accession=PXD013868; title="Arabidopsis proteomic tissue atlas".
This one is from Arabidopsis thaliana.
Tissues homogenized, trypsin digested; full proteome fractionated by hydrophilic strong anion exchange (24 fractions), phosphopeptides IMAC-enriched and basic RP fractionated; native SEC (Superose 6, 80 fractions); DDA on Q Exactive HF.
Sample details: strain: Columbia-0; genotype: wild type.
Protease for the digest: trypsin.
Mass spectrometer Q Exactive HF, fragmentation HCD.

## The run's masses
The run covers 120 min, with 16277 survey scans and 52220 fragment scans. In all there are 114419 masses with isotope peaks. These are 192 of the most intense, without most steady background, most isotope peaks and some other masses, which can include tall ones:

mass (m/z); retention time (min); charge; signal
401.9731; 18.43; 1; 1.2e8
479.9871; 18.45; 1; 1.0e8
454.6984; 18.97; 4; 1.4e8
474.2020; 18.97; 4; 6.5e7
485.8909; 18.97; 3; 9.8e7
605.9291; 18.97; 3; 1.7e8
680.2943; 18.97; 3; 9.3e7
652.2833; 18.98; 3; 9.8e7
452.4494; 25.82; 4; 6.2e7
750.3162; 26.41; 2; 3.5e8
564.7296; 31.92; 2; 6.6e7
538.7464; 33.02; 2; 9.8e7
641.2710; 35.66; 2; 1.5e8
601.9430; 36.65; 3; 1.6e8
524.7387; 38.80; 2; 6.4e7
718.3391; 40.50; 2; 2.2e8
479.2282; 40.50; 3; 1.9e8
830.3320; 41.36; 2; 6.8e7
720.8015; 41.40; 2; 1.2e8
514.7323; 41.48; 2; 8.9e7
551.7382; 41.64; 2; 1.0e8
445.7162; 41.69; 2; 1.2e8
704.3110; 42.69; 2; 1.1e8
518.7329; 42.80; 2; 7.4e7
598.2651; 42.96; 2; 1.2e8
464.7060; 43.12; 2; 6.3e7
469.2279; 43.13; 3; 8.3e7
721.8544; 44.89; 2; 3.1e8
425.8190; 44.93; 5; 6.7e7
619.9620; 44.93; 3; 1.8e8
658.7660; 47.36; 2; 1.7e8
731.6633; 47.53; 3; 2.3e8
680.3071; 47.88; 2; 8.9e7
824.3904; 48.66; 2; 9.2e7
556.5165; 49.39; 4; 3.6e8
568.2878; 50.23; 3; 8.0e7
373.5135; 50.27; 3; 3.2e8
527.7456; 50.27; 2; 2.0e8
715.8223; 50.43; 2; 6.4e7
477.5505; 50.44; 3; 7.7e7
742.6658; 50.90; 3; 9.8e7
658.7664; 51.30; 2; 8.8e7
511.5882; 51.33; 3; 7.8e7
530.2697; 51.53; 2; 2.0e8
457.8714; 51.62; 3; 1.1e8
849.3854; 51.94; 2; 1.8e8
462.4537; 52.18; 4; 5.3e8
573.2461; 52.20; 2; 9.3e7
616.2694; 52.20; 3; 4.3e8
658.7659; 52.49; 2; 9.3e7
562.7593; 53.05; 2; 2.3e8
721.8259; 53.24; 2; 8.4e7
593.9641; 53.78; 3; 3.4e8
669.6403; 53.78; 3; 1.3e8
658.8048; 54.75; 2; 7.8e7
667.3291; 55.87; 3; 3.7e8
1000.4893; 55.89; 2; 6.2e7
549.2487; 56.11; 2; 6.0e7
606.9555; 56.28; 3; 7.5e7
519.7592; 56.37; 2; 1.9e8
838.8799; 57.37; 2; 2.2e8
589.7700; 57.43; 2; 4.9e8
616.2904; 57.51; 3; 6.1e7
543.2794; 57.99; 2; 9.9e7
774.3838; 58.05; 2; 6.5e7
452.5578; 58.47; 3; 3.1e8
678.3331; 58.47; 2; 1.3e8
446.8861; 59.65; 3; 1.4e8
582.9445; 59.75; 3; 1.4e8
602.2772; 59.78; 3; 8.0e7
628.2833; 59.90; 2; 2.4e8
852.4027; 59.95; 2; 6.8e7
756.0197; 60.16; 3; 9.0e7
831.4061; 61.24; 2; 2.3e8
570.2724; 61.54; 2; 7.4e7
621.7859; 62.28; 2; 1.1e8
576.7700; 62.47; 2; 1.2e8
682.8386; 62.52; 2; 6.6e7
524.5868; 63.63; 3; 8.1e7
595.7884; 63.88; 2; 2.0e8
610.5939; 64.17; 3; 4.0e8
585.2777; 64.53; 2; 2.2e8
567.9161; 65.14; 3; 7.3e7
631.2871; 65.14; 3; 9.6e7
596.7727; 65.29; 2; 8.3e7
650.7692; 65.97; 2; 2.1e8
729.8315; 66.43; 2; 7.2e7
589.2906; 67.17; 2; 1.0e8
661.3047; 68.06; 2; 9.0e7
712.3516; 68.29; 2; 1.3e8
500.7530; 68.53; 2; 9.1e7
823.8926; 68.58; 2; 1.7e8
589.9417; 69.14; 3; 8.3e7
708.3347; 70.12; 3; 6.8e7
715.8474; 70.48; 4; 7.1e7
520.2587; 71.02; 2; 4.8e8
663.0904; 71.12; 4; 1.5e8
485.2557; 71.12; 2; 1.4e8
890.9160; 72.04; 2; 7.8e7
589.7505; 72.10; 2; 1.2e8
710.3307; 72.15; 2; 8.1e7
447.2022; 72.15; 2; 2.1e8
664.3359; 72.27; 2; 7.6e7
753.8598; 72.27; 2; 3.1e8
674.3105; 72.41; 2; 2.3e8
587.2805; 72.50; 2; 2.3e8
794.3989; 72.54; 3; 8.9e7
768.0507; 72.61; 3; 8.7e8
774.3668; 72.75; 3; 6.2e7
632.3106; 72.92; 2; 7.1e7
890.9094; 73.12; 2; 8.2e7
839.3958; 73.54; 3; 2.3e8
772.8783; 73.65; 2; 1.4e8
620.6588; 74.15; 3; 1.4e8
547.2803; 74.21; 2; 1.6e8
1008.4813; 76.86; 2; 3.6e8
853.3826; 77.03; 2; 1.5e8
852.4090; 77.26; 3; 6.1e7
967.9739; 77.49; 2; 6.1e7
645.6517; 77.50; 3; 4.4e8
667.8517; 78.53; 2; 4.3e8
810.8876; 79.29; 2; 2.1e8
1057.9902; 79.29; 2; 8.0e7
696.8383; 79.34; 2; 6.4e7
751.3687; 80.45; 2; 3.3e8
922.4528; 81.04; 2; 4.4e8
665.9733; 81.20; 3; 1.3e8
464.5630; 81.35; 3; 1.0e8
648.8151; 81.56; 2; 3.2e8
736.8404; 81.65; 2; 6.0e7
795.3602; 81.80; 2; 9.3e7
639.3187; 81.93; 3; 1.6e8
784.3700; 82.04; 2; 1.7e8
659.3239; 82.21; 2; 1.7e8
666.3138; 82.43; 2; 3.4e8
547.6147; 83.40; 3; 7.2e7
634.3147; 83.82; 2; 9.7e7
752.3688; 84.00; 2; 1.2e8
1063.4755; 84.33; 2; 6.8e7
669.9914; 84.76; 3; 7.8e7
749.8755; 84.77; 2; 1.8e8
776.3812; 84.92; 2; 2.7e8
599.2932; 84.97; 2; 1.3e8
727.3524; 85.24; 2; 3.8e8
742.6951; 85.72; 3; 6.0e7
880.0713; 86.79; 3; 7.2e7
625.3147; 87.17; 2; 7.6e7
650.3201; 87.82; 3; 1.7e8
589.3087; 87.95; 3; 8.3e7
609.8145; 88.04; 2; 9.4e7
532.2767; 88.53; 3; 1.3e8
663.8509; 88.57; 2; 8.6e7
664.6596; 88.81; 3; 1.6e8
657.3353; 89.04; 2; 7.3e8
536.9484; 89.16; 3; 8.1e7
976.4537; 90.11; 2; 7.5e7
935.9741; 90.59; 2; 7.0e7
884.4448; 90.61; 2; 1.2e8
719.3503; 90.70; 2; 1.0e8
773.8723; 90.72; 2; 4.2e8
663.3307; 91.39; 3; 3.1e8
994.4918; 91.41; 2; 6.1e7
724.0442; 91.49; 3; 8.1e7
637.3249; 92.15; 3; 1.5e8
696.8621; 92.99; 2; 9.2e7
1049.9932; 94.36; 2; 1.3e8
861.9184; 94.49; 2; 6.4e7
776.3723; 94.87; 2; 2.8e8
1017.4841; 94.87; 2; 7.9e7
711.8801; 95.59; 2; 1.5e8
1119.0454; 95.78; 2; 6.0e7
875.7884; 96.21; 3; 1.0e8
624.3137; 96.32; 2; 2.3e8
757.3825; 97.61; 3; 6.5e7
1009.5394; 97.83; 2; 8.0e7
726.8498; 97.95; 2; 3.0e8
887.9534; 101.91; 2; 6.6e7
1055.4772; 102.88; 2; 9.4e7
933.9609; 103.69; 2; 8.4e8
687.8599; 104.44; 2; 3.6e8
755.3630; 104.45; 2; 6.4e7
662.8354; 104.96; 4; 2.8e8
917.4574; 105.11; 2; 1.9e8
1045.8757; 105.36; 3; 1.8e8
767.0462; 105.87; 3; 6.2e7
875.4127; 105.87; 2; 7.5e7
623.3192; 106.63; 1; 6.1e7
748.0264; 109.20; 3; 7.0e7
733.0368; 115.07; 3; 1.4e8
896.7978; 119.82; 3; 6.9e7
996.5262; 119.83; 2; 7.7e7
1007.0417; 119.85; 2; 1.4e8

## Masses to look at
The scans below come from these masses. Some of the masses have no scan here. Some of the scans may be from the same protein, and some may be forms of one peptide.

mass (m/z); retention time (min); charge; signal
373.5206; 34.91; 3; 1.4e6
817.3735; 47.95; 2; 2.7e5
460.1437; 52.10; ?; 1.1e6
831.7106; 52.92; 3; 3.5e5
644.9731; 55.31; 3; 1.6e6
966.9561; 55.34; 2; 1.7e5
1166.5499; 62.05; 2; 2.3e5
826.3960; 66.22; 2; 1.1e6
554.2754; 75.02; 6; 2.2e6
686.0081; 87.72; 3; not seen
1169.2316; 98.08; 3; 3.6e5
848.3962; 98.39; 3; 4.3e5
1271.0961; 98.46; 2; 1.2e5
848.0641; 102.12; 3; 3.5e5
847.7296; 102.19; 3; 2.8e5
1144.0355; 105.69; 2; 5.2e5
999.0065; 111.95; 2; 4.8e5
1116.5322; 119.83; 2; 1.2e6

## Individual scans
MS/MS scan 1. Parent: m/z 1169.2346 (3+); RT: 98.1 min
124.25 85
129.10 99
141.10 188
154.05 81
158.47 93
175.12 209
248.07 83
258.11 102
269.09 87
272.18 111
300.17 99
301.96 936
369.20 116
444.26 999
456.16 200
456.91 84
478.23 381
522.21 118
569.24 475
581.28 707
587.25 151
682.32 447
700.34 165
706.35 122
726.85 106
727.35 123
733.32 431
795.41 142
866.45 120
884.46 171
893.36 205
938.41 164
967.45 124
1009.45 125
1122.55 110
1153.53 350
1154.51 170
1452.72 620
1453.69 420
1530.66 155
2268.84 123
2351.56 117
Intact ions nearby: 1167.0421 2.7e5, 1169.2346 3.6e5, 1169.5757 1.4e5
Interpretation: EPSC(+57.02)LILAVSPANTDLANSDALQIAGNADPDGHR isolated at M+3
Certainty: 0.50
Runners-up: EPSC(+57.02)LILAVSPAN(+0.98)TDLANSDALQIAGNADPDGHR isolated at M+2 - 0.15; EPSC(+57.02)LILAVSPANTDLAN(+0.98)SDALQIAGNADPDGHR isolated at M+2 - 0.15; EPSC(+57.02)LILAVSPANTDLANSDALQ(+0.98)IAGNADPDGHR isolated at M+2 - 0.05
Either deamidation, or the instrument picked a heavier isotope.
From: Dynamin-related protein 3B (DRP3B, Q8LFT2)
Assignments, taking the likeliest candidate: 175.12 [y1], 369.20 [y3], 456.16 [b4-H2O], 569.24 [b5-H2O], 581.28 [y5], 587.25 [b5], 682.32 [b6-H2O], 700.34 [b6], 795.41 [b7-H2O], 866.45 [b8-H2O], 884.46 [b8], 938.41 [y9], 1009.45 [y10], 1122.55 [y11]

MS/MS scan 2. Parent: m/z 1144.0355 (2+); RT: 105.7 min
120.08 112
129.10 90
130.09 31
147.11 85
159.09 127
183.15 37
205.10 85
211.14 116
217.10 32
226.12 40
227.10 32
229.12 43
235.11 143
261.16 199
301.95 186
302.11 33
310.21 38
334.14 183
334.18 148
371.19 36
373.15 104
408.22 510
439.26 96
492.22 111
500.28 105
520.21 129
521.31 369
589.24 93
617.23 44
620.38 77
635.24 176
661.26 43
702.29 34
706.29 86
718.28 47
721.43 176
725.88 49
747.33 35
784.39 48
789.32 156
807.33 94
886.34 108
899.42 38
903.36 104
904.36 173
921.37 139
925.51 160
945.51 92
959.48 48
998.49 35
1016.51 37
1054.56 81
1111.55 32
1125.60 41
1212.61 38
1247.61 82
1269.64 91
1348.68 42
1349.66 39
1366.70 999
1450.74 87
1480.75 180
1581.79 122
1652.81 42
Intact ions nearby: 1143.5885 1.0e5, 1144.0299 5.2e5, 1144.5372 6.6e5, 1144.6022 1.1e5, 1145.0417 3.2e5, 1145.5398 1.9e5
Interpretation: FGEWDATNPGSAEGFTVIFNK
Certainty: 0.99
From: RIN4 pathogenic type III effector avirulence factor Avr cleavage site domain-containing protein (AXX17_At3g42570, A0A178V854)
Assignments: 120.08 [immonium F], 129.10 [y1-H2O], 130.09 [y1-NH3], 147.11 [y1], 159.09 [immonium W], 205.10 [b2], 261.16 [y2], 302.11 [WD internal], 334.14 [b3], 373.15 [GEW internal], 408.22 [y3], 492.22 [a4], 520.21 [b4], 521.31 [y4], 617.23 [b5-H2O], 620.38 [y5], 635.24 [b5], 706.29 [b6], 721.43 [y6], 789.32 [b7-H2O], 807.33 [b7], 903.36 [b8-H2O], 904.36 [b8-NH3], 921.37 [b8], 925.51 [y8], 1054.56 [y9], 1125.60 [y10], 1212.61 [y11], 1269.64 [y12], 1348.68 [y13-H2O], 1349.66 [y13-NH3], 1366.70 [y13], 1480.75 [y14], 1581.79 [y15], 1652.81 [y16]

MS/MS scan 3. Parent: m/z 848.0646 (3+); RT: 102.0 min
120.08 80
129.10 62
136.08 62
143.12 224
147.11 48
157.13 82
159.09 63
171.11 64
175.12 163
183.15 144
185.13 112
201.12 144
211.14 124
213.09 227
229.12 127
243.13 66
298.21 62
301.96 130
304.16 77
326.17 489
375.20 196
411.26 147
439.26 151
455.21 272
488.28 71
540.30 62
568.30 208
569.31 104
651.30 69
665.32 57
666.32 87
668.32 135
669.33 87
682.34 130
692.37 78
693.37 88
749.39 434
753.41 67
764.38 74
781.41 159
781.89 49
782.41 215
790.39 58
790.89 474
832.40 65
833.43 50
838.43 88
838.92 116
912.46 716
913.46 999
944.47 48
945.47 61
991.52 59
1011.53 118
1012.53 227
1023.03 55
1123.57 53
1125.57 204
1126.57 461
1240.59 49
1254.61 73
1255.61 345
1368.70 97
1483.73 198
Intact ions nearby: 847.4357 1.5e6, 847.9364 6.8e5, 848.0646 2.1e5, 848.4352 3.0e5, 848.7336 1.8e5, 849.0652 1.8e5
Interpretation: DLIEM(+15.99)EMDYINTSHPNFIGGTK isolated at M+1
Certainty: 0.25
Runners-up: DLIEMEM(+15.99)DYINTSHPNFIGGTK isolated at M+1 - 0.15
Positional isomers that this scan does not fully resolve.
From: Dynamin-related protein 3B (DRP3B, Q8LFT2), if the peptide is right
Assignments, taking the likeliest candidate: 120.08 [immonium F], 129.10 [y1-H2O], 136.08 [immonium Y], 147.11 [y1], 201.12 [a2], 229.12 [b2], 693.37 [y13^2], 832.40 [y15^2], 1254.61 [y12-H2O], 1255.61 [y12-NH3], 1368.70 [y13-NH3]

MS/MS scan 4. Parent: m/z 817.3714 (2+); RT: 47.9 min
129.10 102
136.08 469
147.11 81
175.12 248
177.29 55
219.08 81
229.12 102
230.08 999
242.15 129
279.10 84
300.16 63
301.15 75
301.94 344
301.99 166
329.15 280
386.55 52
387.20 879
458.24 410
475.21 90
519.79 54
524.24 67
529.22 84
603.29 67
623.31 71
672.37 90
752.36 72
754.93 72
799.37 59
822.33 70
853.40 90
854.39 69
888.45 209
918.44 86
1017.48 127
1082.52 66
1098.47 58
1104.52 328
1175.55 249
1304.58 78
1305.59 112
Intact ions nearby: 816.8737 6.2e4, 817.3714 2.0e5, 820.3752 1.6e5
Interpretation: DNVEASESETLAPDR isolated at M+1
Certainty: 0.99
From: a variant or close relative of Dentin sialophosphoprotein-like protein (At5g52530, Q9FGR1)
Assignments: 175.12 [y1], 229.12 [VE internal], 230.08 [b2], 300.16 [VEA internal], 301.15 [a3], 329.15 [b3], 387.20 [y3], 458.24 [y4], 529.22 [b5], 672.37 [y6], 888.45 [y8], 1017.48 [y9], 1104.52 [y10], 1175.55 [y11], 1304.58 [y12], 1305.59 [y12 isotope]

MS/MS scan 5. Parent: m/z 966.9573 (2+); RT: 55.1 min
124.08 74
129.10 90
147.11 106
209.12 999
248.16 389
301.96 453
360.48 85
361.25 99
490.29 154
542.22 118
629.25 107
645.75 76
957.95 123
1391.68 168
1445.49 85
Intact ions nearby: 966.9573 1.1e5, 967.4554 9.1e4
Interpretation: SSETHSEQESVEIEITK
Certainty: 0.90
From: Dynamin-related protein 3B (DRP3B, Q8LFT2)
Assignments: 129.10 [y1-H2O], 147.11 [y1], 248.16 [y2], 361.25 [y3], 490.29 [y4], 542.22 [b5], 629.25 [b6], 957.95 [p-H2O^2], 1391.68 [y12]

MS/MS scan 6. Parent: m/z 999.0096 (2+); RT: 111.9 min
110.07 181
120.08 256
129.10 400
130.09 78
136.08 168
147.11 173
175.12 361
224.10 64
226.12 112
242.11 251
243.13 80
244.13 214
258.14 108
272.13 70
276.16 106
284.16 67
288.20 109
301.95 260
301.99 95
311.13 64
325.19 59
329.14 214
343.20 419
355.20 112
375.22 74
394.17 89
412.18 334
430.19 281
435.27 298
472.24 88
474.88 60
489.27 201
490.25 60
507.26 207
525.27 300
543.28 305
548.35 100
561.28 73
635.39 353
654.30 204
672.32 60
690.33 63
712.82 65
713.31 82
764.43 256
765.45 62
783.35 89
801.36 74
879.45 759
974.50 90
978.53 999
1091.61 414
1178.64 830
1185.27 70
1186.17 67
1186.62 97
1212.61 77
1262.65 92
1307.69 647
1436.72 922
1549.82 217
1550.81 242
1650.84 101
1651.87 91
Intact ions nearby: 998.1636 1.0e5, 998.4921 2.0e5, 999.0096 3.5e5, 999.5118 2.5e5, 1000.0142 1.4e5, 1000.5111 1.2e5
Interpretation: ASTSTLEESLVDESLFLR
Certainty: 0.99
From: Anaphase-promoting complex subunit 5 (APC5, Q8H1U4)
Assignments: 120.08 [immonium F], 175.12 [y1], 242.11 [b3-H2O], 243.13 [LE internal], 288.20 [y2], 329.14 [b4-H2O], 430.19 [b5-H2O], 435.27 [y3], 543.28 [b6-H2O], 548.35 [y4], 561.28 [b6], 635.39 [y5], 672.32 [b7-H2O], 690.33 [b7], 764.43 [y6], 801.36 [b8-H2O], 879.45 [y7], 978.53 [y8], 1091.61 [y9], 1178.64 [y10], 1307.69 [y11], 1436.72 [y12], 1549.82 [y13], 1550.81 [y13 isotope], 1650.84 [y14]

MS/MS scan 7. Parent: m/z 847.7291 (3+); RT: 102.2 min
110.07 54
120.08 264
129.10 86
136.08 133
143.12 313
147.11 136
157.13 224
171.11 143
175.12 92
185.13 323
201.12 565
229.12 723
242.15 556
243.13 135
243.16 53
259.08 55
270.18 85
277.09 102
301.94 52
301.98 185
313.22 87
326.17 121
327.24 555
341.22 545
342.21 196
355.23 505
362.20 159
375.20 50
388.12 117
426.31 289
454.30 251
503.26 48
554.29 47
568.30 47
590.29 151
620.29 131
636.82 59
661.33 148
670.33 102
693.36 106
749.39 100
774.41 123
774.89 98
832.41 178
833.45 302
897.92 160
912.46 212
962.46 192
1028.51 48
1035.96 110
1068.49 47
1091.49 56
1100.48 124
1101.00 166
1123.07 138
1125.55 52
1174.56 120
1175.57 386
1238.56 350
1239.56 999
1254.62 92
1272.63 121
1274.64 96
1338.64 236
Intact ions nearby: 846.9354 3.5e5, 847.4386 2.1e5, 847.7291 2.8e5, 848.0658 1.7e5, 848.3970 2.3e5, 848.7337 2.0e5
Interpretation: DLIEM(+15.99)EMDYINTSHPNFIGGTK
Certainty: 0.98
From: Dynamin-related protein 3B (DRP3B, Q8LFT2)
Assignments: 110.07 [immonium H], 120.08 [immonium F], 129.10 [y1-H2O], 136.08 [immonium Y], 147.11 [y1], 201.12 [a2], 229.12 [b2], 342.21 [b3], 362.20 [y4], 636.82 [y12^2], 693.36 [y13^2], 774.89 [y14^2], 832.41 [y15^2], 833.45 [y8], 897.92 [y16^2], 962.46 [y17^2], 1035.96 [y18^2], 1068.49 [y19-CH4SO^2], 1091.49 [y19-H2O^2], 1100.48 [y19^2], 1254.62 [y12-H2O], 1272.63 [y12]
Looks chimeric with: LPDLENVYGGFIAER [z=2] - 175.12 [y1], 326.17 [b3], 375.20 [y3], 568.30 [b5], 749.39 [y7], 912.46 [y8]

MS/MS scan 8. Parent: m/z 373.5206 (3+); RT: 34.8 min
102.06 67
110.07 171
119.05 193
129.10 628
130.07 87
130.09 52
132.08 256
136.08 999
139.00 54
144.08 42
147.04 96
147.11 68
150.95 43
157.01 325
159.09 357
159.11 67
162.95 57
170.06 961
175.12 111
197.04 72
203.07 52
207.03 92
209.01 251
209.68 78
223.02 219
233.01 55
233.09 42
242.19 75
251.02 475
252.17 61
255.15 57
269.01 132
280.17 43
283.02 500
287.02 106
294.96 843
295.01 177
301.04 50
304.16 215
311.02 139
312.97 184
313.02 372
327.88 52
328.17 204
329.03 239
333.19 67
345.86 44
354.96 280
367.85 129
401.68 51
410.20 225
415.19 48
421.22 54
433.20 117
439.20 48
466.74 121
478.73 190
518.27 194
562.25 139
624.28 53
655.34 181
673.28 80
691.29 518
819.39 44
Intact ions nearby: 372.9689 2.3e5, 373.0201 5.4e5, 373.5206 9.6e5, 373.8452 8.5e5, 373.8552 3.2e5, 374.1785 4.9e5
Interpretation: WLKEEEER
Certainty: 0.99
From: Multifunctional fusion protein (AT9943_LOCUS15657, A0A7G2EZR1)
Assignments: 102.06 [immonium E], 159.09 [immonium W], 175.12 [y1], 304.16 [y2], 367.85 [p-NH3^3], 401.68 [y6-NH3^2], 410.20 [y6^2], 415.19 [y3-H2O], 433.20 [y3], 466.74 [y7^2], 562.25 [y4], 673.28 [y5-H2O], 691.29 [y5], 819.39 [y6]

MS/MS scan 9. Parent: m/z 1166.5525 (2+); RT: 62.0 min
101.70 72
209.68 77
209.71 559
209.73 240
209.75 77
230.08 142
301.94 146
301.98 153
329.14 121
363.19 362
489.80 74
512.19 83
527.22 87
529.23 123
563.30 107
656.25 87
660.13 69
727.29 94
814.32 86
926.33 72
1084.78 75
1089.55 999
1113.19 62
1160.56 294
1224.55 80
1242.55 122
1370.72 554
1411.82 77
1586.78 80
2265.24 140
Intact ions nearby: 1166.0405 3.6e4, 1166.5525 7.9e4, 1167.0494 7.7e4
Interpretation: DNVEASESEPLAPDSGAVTVSEK isolated at M+1
Certainty: 0.90
From: Dentin sialophosphoprotein-like protein (At5g52530, Q9FGR1)
Assignments: 230.08 [b2], 329.14 [b3], 363.19 [y3], 512.19 [b5-NH3], 529.23 [b5], 563.30 [y5], 727.29 [b7-H2O], 814.32 [b8-H2O], 1089.55 [y11], 1160.56 [y12], 1224.55 [b12-H2O], 1242.55 [b12], 1370.72 [y14], 1586.78 [y16]

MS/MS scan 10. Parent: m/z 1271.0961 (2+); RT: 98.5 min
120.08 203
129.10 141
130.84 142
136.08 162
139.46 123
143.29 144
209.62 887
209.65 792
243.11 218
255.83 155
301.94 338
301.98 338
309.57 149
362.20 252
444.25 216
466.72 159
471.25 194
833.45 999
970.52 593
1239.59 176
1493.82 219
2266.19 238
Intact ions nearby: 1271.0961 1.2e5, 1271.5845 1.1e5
Interpretation: DLIEMEM(+15.99)DYINTSHPNFIGGTK
Certainty: 0.35
Runners-up: DLIEM(+15.99)EMDYINTSHPNFIGGTK - 0.25
Positional isomers that this scan does not fully resolve.
From: Dynamin-related protein 3B (DRP3B, Q8LFT2), if the peptide is right
Assignments, taking the likeliest candidate: 120.08 [immonium F], 129.10 [y1-H2O], 136.08 [immonium Y], 362.20 [y4], 471.25 [b4], 833.45 [y8], 970.52 [y9]

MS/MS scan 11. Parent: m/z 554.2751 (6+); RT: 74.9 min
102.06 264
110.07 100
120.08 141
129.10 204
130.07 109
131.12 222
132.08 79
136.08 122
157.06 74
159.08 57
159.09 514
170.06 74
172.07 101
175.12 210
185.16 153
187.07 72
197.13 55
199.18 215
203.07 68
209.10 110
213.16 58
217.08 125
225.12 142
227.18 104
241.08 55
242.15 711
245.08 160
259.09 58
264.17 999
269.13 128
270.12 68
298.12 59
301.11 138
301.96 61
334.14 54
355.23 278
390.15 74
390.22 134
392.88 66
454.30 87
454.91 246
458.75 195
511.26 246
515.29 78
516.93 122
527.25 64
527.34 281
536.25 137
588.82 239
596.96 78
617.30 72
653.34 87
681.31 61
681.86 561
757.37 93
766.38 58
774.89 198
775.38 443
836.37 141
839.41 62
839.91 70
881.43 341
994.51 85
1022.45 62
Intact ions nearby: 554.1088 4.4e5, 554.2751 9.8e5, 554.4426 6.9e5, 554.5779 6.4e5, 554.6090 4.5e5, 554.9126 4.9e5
Interpretation: LQLVQTKPSSDGGSDEEWGEFLHHDPVRR isolated at M+1
Certainty: 0.98
From: Dynamin-related protein 3B (DRP3B, Q8LFT2)
Assignments: 102.06 [immonium E], 110.07 [immonium H], 120.08 [immonium F], 159.08 [GE-CO internal], 159.09 [immonium W], 175.12 [y1], 185.16 [LV-CO internal], 187.07 [GE internal], 197.13 [PV internal], 203.07 [SD internal], 213.16 [LV internal], 217.08 [DE-CO internal], 225.12 [b2-NH3], 241.08 [EE-H2O internal], 242.15 [b2], 245.08 [DE internal], 259.09 [EE internal], 264.17 [y4^2], 334.14 [GEF internal], 355.23 [b3], 390.15 [HHD internal], 390.22 [y6^2], 392.88 [y9^3], 454.30 [b4], 454.91 [y11^3], 458.75 [y7^2], 515.29 [y8^2], 516.93 [y12^3], 527.34 [y4], 588.82 [y9^2], 653.34 [y10^2], 681.86 [y11^2], 766.38 [y12-NH3^2], 774.89 [y12^2], 839.41 [y13^2], 839.91 [y13^2 isotope]

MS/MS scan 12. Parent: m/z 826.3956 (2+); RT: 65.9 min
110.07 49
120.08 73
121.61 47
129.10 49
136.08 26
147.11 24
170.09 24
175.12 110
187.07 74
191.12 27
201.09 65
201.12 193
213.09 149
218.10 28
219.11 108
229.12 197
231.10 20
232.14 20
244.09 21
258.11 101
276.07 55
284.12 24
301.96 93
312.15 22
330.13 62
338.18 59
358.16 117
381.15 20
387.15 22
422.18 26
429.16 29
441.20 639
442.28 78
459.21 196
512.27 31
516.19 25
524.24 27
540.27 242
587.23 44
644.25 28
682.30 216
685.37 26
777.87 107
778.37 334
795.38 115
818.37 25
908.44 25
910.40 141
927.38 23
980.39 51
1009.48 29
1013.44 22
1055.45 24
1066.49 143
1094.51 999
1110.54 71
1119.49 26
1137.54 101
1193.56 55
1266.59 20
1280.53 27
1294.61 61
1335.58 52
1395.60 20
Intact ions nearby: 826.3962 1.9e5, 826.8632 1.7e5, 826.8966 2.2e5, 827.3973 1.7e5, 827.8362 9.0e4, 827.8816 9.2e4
Interpretation: DIETVPESTYNEVR
Certainty: 0.90
From: Protein SCAR2 (SCAR2, Q5XPJ9)
Assignments: 136.08 [immonium Y], 175.12 [y1], 201.12 [a2], 213.09 [ET-H2O internal], 229.12 [b2], 231.10 [ET internal], 244.09 [NE internal], 358.16 [b3], 441.20 [b4-H2O], 459.21 [b4], 540.27 [b5-H2O], 1094.51 [y9]

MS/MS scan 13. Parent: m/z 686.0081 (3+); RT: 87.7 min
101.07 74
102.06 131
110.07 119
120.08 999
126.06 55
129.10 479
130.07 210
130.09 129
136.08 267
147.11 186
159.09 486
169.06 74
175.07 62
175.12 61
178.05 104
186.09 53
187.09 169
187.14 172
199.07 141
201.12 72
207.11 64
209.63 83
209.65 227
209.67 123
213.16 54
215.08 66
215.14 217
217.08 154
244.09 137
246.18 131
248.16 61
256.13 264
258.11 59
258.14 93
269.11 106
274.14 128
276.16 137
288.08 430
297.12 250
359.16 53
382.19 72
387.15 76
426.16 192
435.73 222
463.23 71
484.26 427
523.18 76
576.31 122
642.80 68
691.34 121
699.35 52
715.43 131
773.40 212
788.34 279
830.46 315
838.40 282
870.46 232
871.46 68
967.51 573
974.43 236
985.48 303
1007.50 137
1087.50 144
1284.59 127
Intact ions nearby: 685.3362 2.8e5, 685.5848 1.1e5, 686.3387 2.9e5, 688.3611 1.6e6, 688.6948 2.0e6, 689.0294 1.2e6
Interpretation: MHLYNEWLPPPVAEETK isolated at M+2
Certainty: 0.99
From: Proteasome activator subunit 4 (PA200, F4JC97)
Assignments: 102.06 [immonium E], 110.07 [immonium H], 129.10 [y1-H2O], 130.09 [y1-NH3], 136.08 [immonium Y], 147.11 [y1], 159.09 [immonium W], 248.16 [y2], 269.11 [b2], 382.19 [b3], 435.73 [y8^2], 484.26 [y9^2], 773.40 [y7], 788.34 [b6], 870.46 [y8], 967.51 [y9], 974.43 [b7], 1087.50 [b8]

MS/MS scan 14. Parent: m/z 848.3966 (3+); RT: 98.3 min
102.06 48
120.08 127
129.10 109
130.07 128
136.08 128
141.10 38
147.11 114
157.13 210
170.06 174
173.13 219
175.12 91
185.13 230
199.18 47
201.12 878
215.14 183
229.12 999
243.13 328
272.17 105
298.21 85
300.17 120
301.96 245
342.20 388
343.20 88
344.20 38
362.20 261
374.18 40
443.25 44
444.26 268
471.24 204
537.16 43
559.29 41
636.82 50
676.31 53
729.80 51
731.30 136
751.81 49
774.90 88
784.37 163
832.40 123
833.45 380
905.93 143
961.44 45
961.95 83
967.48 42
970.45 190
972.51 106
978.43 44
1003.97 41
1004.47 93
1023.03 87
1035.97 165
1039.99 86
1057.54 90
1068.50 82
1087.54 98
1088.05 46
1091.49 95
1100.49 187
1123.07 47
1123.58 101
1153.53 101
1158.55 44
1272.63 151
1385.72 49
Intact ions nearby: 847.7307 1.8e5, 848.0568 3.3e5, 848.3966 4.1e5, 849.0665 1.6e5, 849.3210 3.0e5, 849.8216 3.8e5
Interpretation: DLIEMEM(+15.99)DYINTSHPNFIGGTK isolated at M+2
Certainty: 0.98
From: Dynamin-related protein 3B (DRP3B, Q8LFT2)
Assignments: 102.06 [immonium E], 120.08 [immonium F], 129.10 [y1-H2O], 136.08 [immonium Y], 147.11 [y1], 201.12 [a2], 215.14 [IE-CO internal], 229.12 [b2], 243.13 [IE internal], 342.20 [b3], 362.20 [y4], 374.18 [IEM internal], 443.25 [a4], 471.24 [b4], 636.82 [y12^2], 774.90 [y14^2], 832.40 [y15^2], 833.45 [y8], 905.93 [y16^2], 961.44 [y17-H2O^2], 970.45 [y17^2], 1003.97 [y18-CH4SO^2], 1004.47 [y18-CH4SO^2 isotope], 1035.97 [y18^2], 1057.54 [y10], 1091.49 [y19-H2O^2], 1100.49 [y19^2], 1272.63 [y12], 1385.72 [y13]

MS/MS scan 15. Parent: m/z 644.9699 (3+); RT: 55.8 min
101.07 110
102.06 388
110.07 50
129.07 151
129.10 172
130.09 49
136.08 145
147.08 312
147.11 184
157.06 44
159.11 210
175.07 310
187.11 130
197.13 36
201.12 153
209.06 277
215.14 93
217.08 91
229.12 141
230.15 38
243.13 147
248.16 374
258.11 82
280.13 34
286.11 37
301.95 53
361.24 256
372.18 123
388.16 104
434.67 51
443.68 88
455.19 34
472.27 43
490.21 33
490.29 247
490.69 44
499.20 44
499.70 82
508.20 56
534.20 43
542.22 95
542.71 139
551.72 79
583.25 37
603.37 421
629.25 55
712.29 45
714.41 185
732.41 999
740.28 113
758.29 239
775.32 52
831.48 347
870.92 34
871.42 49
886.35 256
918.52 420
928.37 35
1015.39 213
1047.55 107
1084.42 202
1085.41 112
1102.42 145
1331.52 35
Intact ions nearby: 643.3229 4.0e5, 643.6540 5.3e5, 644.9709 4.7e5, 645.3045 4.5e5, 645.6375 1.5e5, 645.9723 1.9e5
Same neutral mass as scan 5, at another charge. Recurring here: that scan's b5, b6, y1, y2, y3 and y4.
Interpretation: SSETHSEQESVEIEITK
Certainty: 0.99
From: Dynamin-related protein 3B (DRP3B, Q8LFT2)
Assignments: 101.07 [immonium Q], 102.06 [immonium E], 110.07 [immonium H], 129.10 [y1-H2O], 130.09 [y1-NH3], 147.08 [a2], 147.11 [y1], 157.06 [b2-H2O], 159.11 [SV-CO internal], 175.07 [b2], 187.11 [SV internal], 197.13 [IT-H2O internal], 201.12 [VE-CO internal], 215.14 [IT internal], 217.08 [SE internal], 229.12 [VE internal], 230.15 [y2-H2O], 243.13 [EI internal], 248.16 [y2], 258.11 [EQ internal], 286.11 [b3-H2O], 361.24 [y3], 372.18 [EIE internal], 434.67 [b8-H2O^2], 443.68 [b8^2], 455.19 [SETH internal], 490.29 [y4], 499.20 [b9-H2O^2], 508.20 [b9^2], 542.22 [b5], 542.71 [b10-H2O^2], 551.72 [b10^2], 603.37 [y5], 629.25 [b6], 714.41 [y6-H2O], 732.41 [y6], 740.28 [b7-H2O], 758.29 [b7], 831.48 [y7], 870.92 [y15-H2O^2], 871.42 [y15-H2O^2 isotope], 886.35 [b8], 918.52 [y8], 1015.39 [b9], 1047.55 [y9], 1084.42 [b10-H2O], 1085.41 [b10-NH3], 1102.42 [b10]

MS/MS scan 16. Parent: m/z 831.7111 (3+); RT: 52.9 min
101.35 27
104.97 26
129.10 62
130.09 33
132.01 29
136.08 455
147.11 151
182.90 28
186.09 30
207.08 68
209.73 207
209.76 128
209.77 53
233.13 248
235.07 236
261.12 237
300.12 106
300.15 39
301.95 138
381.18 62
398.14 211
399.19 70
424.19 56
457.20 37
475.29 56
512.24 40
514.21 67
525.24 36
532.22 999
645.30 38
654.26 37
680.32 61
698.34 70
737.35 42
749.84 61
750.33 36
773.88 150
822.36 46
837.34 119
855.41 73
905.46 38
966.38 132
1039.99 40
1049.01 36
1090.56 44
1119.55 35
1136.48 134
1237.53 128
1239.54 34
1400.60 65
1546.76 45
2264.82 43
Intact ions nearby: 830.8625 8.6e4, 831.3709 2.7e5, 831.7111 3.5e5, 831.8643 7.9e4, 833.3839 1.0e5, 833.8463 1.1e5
Interpretation: M(+15.99)SYQQEYPTEEGKTDVDSQLK isolated at M+1
Certainty: 0.90
From: Proteasome activator subunit 4 (PA200, F4JC97)
Assignments: 129.10 [y1-H2O], 130.09 [y1-NH3], 136.08 [immonium Y], 147.11 [y1], 207.08 [a2], 235.07 [b2], 398.14 [b3], 475.29 [y4], 514.21 [PTEEG internal], 654.26 [b5], 773.88 [y14^2], 855.41 [y15^2], 905.46 [y8], 1090.56 [y10], 1546.76 [y14]

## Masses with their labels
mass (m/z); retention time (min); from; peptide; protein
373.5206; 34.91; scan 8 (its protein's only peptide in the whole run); WLKEEEER; Multifunctional fusion protein (A0A7G2EZR1) (rests on one peptide)
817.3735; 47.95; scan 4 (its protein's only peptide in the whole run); DNVEASESETLAPDR isolated at M+1; a variant or close relative of Dentin sialophosphoprotein-like protein (Q9FGR1) (rests on one peptide)
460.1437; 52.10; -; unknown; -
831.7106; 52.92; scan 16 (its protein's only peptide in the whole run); M(+15.99)SYQQEYPTEEGKTDVDSQLK isolated at M+1; PA200 (rests on one peptide)
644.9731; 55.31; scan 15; SSETHSEQESVEIEITK; DRP3B
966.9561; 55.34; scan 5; SSETHSEQESVEIEITK; DRP3B
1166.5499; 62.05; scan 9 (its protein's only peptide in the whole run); DNVEASESEPLAPDSGAVTVSEK isolated at M+1; Dentin sialophosphoprotein-like protein (Q9FGR1) (rests on one peptide)
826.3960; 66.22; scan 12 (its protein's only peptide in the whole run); DIETVPESTYNEVR; SCAR2 (rests on one peptide)
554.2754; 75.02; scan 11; LQLVQTKPSSDGGSDEEWGEFLHHDPVRR isolated at M+1; DRP3B
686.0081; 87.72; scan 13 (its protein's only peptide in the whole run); MHLYNEWLPPPVAEETK isolated at M+2; PA200 (rests on one peptide)
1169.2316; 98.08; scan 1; EPSC(+57.02)LILAVSPANTDLANSDALQIAGNADPDGHR isolated at M+3 (uncertain); DRP3B
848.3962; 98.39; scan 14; DLIEMEM(+15.99)DYINTSHPNFIGGTK isolated at M+2; DRP3B
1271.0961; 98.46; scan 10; DLIEMEM(+15.99)DYINTSHPNFIGGTK (only a guess); DRP3B, if the peptide is right
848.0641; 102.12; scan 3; DLIEM(+15.99)EMDYINTSHPNFIGGTK isolated at M+1 (only a guess); DRP3B, if the peptide is right
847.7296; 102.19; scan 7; DLIEM(+15.99)EMDYINTSHPNFIGGTK; DRP3B
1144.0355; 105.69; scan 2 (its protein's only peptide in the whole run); FGEWDATNPGSAEGFTVIFNK; RIN4 pathogenic type III effector avirulence factor Avr cleavage site domain-containing protein (A0A178V854) (rests on one peptide)
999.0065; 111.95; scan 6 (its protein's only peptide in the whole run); ASTSTLEESLVDESLFLR; APC5 (rests on one peptide)
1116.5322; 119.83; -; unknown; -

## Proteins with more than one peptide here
- Scans 1, 5, 7, 11, 14 and 15: 4 peptides of Dynamin-related protein 3B (DRP3B, Q8LFT2). These scans cover residues 83-111, 187-220, 498-519 and 642-658 of its 780 residues. Scans 3 and 10 may belong here too.
- Scans 4 and 9: 2 peptides of Dentin sialophosphoprotein-like protein (At5g52530, Q9FGR1) or of its close relatives.
- Scans 13 and 16: 2 peptides of Proteasome activator subunit 4 (PA200, F4JC97). These scans cover residues 1-17 and 1481-1501 of its 1811 residues.